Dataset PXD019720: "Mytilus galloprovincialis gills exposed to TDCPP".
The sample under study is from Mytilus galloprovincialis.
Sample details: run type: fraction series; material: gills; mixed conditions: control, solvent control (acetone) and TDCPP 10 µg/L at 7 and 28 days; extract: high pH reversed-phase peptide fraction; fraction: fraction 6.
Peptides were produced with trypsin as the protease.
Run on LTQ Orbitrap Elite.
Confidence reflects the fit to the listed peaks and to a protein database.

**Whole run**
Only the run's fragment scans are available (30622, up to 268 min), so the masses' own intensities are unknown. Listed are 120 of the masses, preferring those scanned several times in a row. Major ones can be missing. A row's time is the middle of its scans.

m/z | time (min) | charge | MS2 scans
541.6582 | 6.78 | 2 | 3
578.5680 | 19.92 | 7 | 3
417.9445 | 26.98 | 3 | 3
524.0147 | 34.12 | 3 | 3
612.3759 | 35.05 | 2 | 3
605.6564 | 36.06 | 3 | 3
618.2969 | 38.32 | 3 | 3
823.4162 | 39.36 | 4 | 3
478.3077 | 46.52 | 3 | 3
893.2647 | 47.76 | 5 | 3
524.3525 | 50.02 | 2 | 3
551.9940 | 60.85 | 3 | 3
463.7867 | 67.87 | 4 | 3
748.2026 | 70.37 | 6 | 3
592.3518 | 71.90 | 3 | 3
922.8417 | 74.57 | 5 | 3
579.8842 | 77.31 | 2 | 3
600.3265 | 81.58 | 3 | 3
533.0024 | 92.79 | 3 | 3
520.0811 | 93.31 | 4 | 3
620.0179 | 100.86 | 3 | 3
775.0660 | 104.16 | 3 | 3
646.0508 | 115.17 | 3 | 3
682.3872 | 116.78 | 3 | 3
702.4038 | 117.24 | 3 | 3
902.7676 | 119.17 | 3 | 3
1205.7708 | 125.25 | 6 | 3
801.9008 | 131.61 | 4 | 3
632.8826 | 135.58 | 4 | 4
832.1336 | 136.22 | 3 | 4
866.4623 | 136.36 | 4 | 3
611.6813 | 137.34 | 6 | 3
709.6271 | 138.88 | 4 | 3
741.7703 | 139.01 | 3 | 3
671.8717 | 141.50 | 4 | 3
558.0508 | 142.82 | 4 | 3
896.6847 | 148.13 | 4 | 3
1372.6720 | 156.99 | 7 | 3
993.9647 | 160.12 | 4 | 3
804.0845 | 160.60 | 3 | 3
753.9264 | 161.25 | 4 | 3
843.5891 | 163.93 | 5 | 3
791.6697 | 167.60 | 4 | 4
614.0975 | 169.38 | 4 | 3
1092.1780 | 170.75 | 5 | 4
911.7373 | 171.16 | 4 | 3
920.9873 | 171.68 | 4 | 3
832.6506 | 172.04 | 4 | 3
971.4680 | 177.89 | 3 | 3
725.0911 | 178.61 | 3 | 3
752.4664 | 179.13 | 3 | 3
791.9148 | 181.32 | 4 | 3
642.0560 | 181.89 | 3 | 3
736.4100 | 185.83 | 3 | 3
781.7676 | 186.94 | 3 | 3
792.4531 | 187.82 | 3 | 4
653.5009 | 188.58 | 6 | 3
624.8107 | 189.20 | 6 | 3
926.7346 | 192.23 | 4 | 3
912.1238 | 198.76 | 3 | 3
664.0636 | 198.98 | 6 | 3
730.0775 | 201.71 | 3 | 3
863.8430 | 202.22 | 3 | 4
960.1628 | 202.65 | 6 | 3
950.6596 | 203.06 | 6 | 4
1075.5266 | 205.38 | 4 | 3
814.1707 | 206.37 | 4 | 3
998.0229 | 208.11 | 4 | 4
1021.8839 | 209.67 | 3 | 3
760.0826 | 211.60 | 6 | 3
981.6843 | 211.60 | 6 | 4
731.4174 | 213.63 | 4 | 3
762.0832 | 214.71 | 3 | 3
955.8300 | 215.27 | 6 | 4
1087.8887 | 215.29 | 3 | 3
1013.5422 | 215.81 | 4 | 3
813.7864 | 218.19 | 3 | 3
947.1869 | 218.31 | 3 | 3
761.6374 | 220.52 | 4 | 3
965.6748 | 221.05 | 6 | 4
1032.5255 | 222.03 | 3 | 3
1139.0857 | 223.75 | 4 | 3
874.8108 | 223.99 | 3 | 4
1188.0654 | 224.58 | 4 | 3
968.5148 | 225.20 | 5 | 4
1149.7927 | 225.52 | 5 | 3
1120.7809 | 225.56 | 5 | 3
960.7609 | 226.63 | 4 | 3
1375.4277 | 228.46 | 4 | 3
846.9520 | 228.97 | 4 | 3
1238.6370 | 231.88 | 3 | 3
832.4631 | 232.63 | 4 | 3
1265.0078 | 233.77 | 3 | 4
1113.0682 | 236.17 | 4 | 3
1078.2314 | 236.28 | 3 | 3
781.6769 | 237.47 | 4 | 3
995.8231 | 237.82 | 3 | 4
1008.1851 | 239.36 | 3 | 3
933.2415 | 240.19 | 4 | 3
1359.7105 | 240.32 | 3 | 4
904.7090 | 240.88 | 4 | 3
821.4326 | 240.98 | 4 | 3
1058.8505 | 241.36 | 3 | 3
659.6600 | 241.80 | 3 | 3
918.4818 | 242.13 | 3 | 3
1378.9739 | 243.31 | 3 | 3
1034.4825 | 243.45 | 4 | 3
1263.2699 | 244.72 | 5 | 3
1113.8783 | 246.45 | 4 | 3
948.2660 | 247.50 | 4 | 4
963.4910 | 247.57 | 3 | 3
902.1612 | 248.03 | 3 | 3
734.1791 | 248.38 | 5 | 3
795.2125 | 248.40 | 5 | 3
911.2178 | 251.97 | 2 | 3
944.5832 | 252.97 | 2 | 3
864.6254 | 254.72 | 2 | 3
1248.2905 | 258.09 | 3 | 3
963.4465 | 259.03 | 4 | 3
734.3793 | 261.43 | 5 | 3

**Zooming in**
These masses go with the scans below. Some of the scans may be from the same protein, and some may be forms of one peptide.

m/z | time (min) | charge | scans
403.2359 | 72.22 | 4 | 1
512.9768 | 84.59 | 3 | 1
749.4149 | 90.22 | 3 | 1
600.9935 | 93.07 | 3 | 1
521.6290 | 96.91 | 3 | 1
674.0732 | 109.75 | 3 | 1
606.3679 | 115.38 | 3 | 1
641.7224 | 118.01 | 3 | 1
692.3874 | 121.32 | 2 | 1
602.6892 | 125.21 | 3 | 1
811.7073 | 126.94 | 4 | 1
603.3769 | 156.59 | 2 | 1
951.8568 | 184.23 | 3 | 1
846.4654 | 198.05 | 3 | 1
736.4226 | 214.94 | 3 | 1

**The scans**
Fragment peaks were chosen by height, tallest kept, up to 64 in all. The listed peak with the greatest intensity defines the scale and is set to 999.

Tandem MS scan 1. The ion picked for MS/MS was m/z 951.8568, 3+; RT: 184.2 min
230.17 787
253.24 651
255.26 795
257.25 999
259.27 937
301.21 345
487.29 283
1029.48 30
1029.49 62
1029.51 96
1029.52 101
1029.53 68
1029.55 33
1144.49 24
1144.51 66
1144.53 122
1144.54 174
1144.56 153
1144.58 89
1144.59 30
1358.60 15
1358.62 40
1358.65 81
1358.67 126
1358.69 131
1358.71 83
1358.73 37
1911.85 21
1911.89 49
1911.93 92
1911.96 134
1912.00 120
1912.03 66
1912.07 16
Peptide candidates:
- [TMT6plex]-AWPK[TMT6plex]PSALWTIDEEELPSVAR | 90%
From: non-specific serine/threonine protein kinase (MGAL_10B021125, A0A8B6EEP5)
Marked peaks: y9 at 1029.52; y10 at 1144.54; y12 at 1358.69; b1 at 301.21; b2 at 487.29; intact tag at 230.17

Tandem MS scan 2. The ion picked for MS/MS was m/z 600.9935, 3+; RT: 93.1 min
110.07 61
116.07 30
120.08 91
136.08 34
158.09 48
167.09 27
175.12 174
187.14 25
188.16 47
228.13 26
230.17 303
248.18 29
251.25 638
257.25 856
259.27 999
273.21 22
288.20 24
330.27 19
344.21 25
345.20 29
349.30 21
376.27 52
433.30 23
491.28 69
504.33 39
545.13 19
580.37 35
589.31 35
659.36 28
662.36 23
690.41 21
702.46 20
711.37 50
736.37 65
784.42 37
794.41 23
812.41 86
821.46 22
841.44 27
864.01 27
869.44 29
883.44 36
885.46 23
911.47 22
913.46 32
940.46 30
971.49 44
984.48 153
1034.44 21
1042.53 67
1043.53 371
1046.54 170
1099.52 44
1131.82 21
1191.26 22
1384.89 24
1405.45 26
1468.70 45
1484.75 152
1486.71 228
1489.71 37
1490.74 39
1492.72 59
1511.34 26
Peptide candidates:
- [TMT6plex]-DK[TMT6plex]DTFFTNAQR | 90%
From: Anoctamin (MGAL_10B007630, A0A8B6D6T7)
Marked peaks: y1 at 175.12; y5 at 589.31; y6 at 736.37; y7 at 883.44; y8 at 984.48; y9 at 1099.52; b1 at 345.20; b2 at 702.46; y1-NH3 at 158.09; immonium F at 120.08; intact tag at 230.17

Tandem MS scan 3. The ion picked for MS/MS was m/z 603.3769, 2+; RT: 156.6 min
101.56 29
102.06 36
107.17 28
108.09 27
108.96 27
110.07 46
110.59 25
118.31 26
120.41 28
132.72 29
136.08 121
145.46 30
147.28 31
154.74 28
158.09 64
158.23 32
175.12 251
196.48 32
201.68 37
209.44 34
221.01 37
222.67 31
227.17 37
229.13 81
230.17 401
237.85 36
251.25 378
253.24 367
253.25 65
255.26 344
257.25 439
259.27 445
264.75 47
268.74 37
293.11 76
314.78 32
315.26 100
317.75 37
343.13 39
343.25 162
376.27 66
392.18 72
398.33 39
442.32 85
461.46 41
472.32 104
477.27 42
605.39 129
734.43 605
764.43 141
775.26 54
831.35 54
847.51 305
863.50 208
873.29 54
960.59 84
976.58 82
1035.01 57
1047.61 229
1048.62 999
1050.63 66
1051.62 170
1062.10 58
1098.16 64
Peptide candidates:
- [TMT6plex]-IVYEILAR | 99%
From: Anoctamin (MGAL_10B007630, A0A8B6D6T7)
Marked peaks: y1 at 175.12; y4 at 472.32; y6 at 764.43; y7 at 863.50; b1 at 343.25; b2 at 442.32; b3 at 605.39; b4 at 734.43; b5 at 847.51; b6 at 960.59; y1-NH3 at 158.09; y2-NH3 at 229.13; a1 at 315.26; internal VYE at 392.18; immonium E at 102.06; immonium Y at 136.08; intact tag at 230.17

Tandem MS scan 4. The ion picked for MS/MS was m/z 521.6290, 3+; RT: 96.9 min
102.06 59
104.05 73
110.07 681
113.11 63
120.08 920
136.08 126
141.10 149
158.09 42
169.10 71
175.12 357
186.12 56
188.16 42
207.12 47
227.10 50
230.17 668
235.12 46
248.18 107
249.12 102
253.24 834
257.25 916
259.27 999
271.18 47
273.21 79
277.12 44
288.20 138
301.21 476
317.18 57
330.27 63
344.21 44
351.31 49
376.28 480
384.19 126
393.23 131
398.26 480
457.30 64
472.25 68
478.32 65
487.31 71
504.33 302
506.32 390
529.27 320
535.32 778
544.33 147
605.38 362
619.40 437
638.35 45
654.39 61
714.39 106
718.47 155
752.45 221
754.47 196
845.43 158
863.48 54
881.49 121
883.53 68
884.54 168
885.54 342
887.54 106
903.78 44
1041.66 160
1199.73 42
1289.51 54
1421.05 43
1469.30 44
Peptide candidates:
- [TMT6plex]-APHFEFTQK[TMT6plex] | 99%
From: non-specific serine/threonine protein kinase (MGAL_10B021125, A0A8B6EEP5)
Marked peaks: y1 at 376.28; y2 at 504.33; y3 at 605.38; y4 at 752.45; y5 at 881.49; b1 at 301.21; b2 at 398.26; b3 at 535.32; y2-NH3 at 487.31; y5-H2O at 863.48; a1 at 273.21; immonium E at 102.06; immonium H at 110.07; immonium F at 120.08; intact tag at 230.17

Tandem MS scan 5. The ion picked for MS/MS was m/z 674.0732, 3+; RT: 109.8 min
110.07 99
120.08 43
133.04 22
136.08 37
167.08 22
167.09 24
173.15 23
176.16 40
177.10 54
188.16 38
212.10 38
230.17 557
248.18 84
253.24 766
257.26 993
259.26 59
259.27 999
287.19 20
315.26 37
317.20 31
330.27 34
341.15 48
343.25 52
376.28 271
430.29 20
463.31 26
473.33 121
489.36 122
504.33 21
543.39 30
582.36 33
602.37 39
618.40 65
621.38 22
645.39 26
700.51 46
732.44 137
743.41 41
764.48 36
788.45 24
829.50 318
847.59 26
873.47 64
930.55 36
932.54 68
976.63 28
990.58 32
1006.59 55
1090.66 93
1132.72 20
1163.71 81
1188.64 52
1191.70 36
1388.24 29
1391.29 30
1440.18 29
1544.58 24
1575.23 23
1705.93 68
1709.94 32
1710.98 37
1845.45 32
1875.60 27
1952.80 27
Peptide candidates:
- [TMT6plex]-IK[TMT6plex]FENTPNELK[TMT6plex] | 99%
From: non-specific serine/threonine protein kinase (MGAL_10B021125, A0A8B6EEP5)
Marked peaks: y1 at 376.28; y2 at 489.36; y3 at 618.40; y4 at 732.44; y5 at 829.50; y6 at 930.55; b1 at 343.25; b2 at 700.51; b3 at 847.59; b4 at 976.63; b5 at 1090.66; a1 at 315.26; internal PNE at 341.15; immonium F at 120.08; intact tag at 230.17

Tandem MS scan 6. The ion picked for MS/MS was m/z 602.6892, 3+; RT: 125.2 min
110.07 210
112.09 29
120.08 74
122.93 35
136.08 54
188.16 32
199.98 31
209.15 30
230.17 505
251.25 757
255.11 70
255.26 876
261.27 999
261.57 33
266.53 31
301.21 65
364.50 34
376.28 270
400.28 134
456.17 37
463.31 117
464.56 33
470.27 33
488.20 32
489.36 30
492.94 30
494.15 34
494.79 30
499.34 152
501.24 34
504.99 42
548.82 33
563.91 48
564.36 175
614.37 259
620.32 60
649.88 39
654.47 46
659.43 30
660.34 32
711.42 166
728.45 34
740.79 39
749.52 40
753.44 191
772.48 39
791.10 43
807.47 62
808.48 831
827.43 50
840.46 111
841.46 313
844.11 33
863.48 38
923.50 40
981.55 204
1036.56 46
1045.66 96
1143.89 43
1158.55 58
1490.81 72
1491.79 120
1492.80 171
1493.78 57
Peptide candidates:
- [TMT6plex]-AVVDRIDPFTSK[TMT6plex] | 99%
From: Serine/threonine-protein phosphatase 2A regulatory subunit B (MGAL_10B047844, A0A8B6FBA1)
Marked peaks: y1 at 376.28; y2 at 463.31; y3 at 564.36; y4 at 711.42; y5 at 808.48; y6 at 923.50; b1 at 301.21; b2 at 400.28; b3 at 499.34; b4 at 614.37; b7-NH3 at 981.55; immonium R-NH3 at 112.09; immonium F at 120.08; intact tag at 230.17

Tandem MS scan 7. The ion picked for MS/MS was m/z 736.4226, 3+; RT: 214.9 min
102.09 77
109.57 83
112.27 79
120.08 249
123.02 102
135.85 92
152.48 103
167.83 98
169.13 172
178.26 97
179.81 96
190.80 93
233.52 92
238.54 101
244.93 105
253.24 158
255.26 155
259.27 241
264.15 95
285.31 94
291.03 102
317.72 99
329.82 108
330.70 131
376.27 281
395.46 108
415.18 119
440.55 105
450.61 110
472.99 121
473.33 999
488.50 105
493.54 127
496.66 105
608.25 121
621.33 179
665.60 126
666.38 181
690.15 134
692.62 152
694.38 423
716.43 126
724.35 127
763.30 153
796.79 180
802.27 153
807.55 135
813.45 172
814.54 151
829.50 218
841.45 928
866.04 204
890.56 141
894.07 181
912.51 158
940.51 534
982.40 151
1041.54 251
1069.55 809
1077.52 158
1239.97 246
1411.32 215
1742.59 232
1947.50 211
Peptide candidates:
- [TMT6plex]-FGPYFVEPVIAGLDPK[TMT6plex] | 90%
From: Proteasome subunit beta (MGAL_10B071160, A0A8B6BEW3)
Marked peaks: y1 at 376.27; y2 at 473.33; y6 at 829.50; b4 at 694.38; b5 at 841.45; b6 at 940.51; b7 at 1069.55; a4 at 666.38; a5 at 813.45; a6 at 912.51; immonium F at 120.08

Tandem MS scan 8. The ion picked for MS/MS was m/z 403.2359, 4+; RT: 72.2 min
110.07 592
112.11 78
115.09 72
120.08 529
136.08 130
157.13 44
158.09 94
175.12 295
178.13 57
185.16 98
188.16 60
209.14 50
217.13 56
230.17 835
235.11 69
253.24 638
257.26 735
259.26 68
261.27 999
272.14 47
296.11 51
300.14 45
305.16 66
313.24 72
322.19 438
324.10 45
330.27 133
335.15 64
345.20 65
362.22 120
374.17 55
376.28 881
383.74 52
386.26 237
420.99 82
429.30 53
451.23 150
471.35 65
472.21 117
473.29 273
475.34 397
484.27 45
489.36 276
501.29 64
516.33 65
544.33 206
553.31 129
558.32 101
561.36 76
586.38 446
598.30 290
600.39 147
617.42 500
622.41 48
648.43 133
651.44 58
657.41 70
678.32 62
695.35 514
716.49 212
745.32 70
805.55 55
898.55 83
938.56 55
Peptide candidates:
- [TMT6plex]-DRGK[TMT6plex]PFEFR | 99%
From: peptidylprolyl isomerase (MGAL_10B090571, A0A8B6EBJ6)
Marked peaks: y1 at 175.12; y2 at 322.19; y3 at 451.23; y4 at 598.30; y5 at 695.35; b1 at 345.20; b3 at 558.32; y1-NH3 at 158.09; y2-NH3 at 305.16; y5-NH3 at 678.32; b2-NH3 at 484.27; b4-NH3 at 898.55; internal PFE at 374.17; immonium F at 120.08; intact tag at 230.17

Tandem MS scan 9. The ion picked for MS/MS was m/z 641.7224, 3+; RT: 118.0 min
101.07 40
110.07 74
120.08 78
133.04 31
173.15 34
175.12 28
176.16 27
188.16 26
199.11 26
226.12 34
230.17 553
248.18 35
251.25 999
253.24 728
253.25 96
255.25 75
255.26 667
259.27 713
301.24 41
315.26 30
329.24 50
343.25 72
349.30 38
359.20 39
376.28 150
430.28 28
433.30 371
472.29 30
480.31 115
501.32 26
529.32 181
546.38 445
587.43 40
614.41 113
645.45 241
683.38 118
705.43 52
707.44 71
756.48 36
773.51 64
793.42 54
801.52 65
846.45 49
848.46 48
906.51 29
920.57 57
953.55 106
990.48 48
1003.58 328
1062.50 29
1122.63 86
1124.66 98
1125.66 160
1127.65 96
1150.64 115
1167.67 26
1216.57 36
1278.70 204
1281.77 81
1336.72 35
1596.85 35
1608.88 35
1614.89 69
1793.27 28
Peptide candidates:
- [TMT6plex]-K[TMT6plex]VDSDFQVLGK[TMT6plex] | 99%
From: Uncharacterized protein (MGAL_10B044437, A0A8B6HBR4)
Marked peaks: y1 at 376.28; y2 at 433.30; y3 at 546.38; y4 at 645.45; y5 at 773.51; y6 at 920.57; y8 at 1122.63; y10 at 1336.72; b1 at 587.43; b3 at 801.52; b5 at 1003.58; b6 at 1150.64; b7 at 1278.70; y5-NH3 at 756.48; immonium Q at 101.07; immonium F at 120.08; intact tag at 230.17

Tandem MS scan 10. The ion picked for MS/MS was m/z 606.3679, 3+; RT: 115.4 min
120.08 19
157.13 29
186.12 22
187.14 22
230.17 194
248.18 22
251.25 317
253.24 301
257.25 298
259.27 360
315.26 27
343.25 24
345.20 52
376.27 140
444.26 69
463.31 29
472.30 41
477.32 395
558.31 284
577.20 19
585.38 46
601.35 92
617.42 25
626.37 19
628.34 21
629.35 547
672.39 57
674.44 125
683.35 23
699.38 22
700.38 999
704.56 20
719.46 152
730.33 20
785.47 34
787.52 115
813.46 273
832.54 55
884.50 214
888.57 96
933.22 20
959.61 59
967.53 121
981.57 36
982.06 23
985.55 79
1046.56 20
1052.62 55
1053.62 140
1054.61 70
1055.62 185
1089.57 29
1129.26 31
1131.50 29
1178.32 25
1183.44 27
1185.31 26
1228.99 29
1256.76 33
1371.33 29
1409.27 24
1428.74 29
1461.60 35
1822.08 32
Peptide candidates: not identified

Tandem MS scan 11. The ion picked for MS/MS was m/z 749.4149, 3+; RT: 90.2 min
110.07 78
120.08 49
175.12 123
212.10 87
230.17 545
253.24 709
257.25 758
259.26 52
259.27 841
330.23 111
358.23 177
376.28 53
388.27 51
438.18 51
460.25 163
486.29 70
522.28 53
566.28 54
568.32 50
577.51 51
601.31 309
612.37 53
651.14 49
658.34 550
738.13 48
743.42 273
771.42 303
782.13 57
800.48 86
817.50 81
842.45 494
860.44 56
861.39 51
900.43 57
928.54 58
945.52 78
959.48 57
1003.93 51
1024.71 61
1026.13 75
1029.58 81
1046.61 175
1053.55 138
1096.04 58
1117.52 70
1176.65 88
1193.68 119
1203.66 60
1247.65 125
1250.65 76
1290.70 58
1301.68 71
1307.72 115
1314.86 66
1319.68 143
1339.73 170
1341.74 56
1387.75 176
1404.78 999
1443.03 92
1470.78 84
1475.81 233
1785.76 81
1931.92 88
Peptide candidates:
- [TMT6plex]-QQDGIAPNFTQK[TMT6plex]PSTR | 99%
From: non-specific serine/threonine protein kinase (MGAL_10B021125, A0A8B6EEP5)
Marked peaks: y1 at 175.12; y4 at 460.25; y5 at 817.50; y7 at 1046.61; y8 at 1193.68; y9 at 1307.72; y10 at 1404.78; y11 at 1475.81; b1 at 358.23; b2 at 486.29; b3 at 601.31; b4 at 658.34; b5 at 771.42; b6 at 842.45; b8 at 1053.55; y5-NH3 at 800.48; y6-NH3 at 928.54; y7-NH3 at 1029.58; y8-NH3 at 1176.65; y9-NH3 at 1290.70; y10-NH3 at 1387.75; a1 at 330.23; a5 at 743.42; internal PN at 212.10; immonium F at 120.08; intact tag at 230.17

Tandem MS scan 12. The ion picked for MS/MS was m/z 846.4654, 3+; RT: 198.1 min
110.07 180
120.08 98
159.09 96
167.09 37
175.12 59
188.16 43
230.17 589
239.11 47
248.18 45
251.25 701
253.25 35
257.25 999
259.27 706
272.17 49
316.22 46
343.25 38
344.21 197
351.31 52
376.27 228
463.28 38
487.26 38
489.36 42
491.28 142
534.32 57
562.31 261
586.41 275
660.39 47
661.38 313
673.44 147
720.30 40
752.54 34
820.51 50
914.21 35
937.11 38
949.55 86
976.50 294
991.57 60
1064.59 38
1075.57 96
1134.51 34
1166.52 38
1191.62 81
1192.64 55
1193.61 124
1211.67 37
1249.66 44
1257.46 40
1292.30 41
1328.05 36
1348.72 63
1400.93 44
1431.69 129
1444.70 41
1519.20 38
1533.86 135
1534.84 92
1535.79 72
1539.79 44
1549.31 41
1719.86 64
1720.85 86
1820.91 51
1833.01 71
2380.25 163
Peptide candidates:
- [TMT6plex]-NFAVWEVLREDEFSPLK[TMT6plex] | 99%
From: UDP-N-acetylglucosamine diphosphorylase (MGAL_10B049153, A0A8B6DNN5)
Marked peaks: y1 at 376.27; y2 at 489.36; y3 at 586.41; y4 at 673.44; y5 at 820.51; y6 at 949.55; y7 at 1064.59; y8 at 1193.61; b1 at 344.21; b2 at 491.28; b3 at 562.31; b4 at 661.38; b6 at 976.50; b7 at 1075.57; a1 at 316.22; a2 at 463.28; a3 at 534.32; immonium F at 120.08; immonium W at 159.09; intact tag at 230.17

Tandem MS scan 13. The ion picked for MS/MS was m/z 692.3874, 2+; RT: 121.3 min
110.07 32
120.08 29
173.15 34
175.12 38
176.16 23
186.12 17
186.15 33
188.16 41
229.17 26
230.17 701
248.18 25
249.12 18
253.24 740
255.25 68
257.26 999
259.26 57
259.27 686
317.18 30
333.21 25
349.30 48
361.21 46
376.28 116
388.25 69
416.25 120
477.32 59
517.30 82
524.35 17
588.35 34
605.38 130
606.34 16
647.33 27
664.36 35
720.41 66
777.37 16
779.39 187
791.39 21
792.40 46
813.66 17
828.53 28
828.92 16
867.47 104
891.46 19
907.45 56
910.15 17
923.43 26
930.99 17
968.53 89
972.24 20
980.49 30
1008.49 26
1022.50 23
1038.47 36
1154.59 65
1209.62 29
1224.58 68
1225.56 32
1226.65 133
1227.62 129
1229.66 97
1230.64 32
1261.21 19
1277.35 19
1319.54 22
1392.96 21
Peptide candidates:
- [TMT6plex]-WTFDQTK[TMT6plex] | 99%
From: Uncharacterized protein (MGAL_10B044437, A0A8B6HBR4)
Marked peaks: y1 at 376.28; y2 at 477.32; y3 at 605.38; y4 at 720.41; y5 at 867.47; y6 at 968.53; b1 at 416.25; b2 at 517.30; b3 at 664.36; b4 at 779.39; b5 at 907.45; y3-NH3 at 588.35; a1 at 388.25; immonium F at 120.08; intact tag at 230.17

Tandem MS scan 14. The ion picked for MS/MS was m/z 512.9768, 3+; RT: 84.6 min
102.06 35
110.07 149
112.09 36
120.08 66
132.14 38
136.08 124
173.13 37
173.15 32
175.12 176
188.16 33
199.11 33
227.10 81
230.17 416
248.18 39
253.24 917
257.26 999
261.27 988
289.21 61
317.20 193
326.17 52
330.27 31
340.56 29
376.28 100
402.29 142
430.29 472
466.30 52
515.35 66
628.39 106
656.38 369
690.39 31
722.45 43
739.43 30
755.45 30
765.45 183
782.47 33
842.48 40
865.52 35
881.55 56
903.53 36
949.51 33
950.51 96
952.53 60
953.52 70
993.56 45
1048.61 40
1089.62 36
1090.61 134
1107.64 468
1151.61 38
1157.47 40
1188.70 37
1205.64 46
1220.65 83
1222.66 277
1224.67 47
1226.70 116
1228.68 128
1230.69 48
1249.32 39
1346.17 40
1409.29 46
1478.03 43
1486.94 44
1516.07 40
Peptide candidates:
- [TMT6plex]-SIPEVSYK[TMT6plex]R | 99%
From: MICOS complex subunit MIC60 (MGAL_10B032260, A0A8B6F587)
Marked peaks: y1 at 175.12; y4 at 782.47; y7 at 1107.64; b1 at 317.20; b2 at 430.29; b4 at 656.38; b5 at 755.45; b6 at 842.48; y2-NH3 at 515.35; y4-NH3 at 765.45; y6-NH3 at 993.56; y7-H2O at 1089.62; y7-NH3 at 1090.61; a1 at 289.21; a2 at 402.29; a4 at 628.39; internal PEV at 326.17; immonium E at 102.06; immonium R-NH3 at 112.09; immonium Y at 136.08; intact tag at 230.17

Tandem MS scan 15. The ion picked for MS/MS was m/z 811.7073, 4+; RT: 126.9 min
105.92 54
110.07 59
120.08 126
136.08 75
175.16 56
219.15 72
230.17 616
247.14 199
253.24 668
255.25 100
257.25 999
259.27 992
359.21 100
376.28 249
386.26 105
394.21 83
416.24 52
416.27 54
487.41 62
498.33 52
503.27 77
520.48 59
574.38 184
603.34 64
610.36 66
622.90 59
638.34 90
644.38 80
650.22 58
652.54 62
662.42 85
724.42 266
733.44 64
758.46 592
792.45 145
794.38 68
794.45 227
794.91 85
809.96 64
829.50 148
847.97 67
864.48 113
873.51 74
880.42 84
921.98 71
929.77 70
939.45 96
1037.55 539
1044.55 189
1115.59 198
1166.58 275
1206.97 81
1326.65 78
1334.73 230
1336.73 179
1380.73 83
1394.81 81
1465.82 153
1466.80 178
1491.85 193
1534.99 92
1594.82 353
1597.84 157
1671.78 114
Peptide candidates:
- [TMT6plex]-ADSYTATLNIK[TMT6plex]DPK[TMT6plex]PTDGGSFK[TMT6plex] as its M+1 isotope | 90%
From: non-specific serine/threonine protein kinase (MGAL_10B021125, A0A8B6EEP5)
Marked peaks: y1 at 376.28; y5 at 724.42; y8 at 1037.55; y9 at 1394.81; y10 at 1491.85; b2 at 416.24; b3 at 503.27; b7 at 939.45; b9 at 1166.58; b11-H2O(2+) at 809.96; immonium F at 120.08; immonium Y at 136.08; intact tag at 230.17

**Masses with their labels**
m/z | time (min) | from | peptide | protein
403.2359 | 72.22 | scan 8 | [TMT6plex]-DRGK[TMT6plex]PFEFR | peptidylprolyl isomerase (A0A8B6EBJ6)
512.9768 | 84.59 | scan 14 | [TMT6plex]-SIPEVSYK[TMT6plex]R | MICOS complex subunit MIC60 (A0A8B6F587)
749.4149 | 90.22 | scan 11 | [TMT6plex]-QQDGIAPNFTQK[TMT6plex]PSTR | non-specific serine/threonine protein kinase (A0A8B6EEP5)
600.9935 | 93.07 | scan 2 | [TMT6plex]-DK[TMT6plex]DTFFTNAQR | Anoctamin (A0A8B6D6T7)
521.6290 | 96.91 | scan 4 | [TMT6plex]-APHFEFTQK[TMT6plex] | non-specific serine/threonine protein kinase (A0A8B6EEP5)
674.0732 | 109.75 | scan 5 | [TMT6plex]-IK[TMT6plex]FENTPNELK[TMT6plex] | non-specific serine/threonine protein kinase (A0A8B6EEP5)
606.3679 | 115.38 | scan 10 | unknown | -
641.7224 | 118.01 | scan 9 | [TMT6plex]-K[TMT6plex]VDSDFQVLGK[TMT6plex] | Uncharacterized protein (A0A8B6HBR4)
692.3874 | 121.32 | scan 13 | [TMT6plex]-WTFDQTK[TMT6plex] | Uncharacterized protein (A0A8B6HBR4)
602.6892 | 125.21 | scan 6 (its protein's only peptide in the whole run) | [TMT6plex]-AVVDRIDPFTSK[TMT6plex] | Serine/threonine-protein phosphatase 2A regulatory subunit B (A0A8B6FBA1) (rests on one peptide)
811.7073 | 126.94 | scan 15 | [TMT6plex]-ADSYTATLNIK[TMT6plex]DPK[TMT6plex]PTDGGSFK[TMT6plex] as its M+1 isotope | non-specific serine/threonine protein kinase (A0A8B6EEP5)
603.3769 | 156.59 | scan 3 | [TMT6plex]-IVYEILAR | Anoctamin (A0A8B6D6T7)
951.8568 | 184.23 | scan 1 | [TMT6plex]-AWPK[TMT6plex]PSALWTIDEEELPSVAR | non-specific serine/threonine protein kinase (A0A8B6EEP5)
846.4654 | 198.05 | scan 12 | [TMT6plex]-NFAVWEVLREDEFSPLK[TMT6plex] | UDP-N-acetylglucosamine diphosphorylase (A0A8B6DNN5)
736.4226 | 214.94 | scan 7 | [TMT6plex]-FGPYFVEPVIAGLDPK[TMT6plex] | Proteasome subunit beta (A0A8B6BEW3)

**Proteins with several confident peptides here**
- Scans 1, 4, 5, 11 and 15: 5 peptides of non-specific serine/threonine protein kinase (MGAL_10B021125, A0A8B6EEP5). These scans cover residues 110-125, 381-402, 1197-1205, 2493-2513 and 2811-2821 of its 4830 residues.
- Scans 2 and 3: 2 peptides of Anoctamin (MGAL_10B007630, A0A8B6D6T7). These scans cover residues 265-275 and 278-285 of its 965 residues.
- Scans 9 and 13: 2 peptides of Uncharacterized protein (MGAL_10B044437, A0A8B6HBR4). These scans cover residues 82-92 and 167-173 of its 424 residues.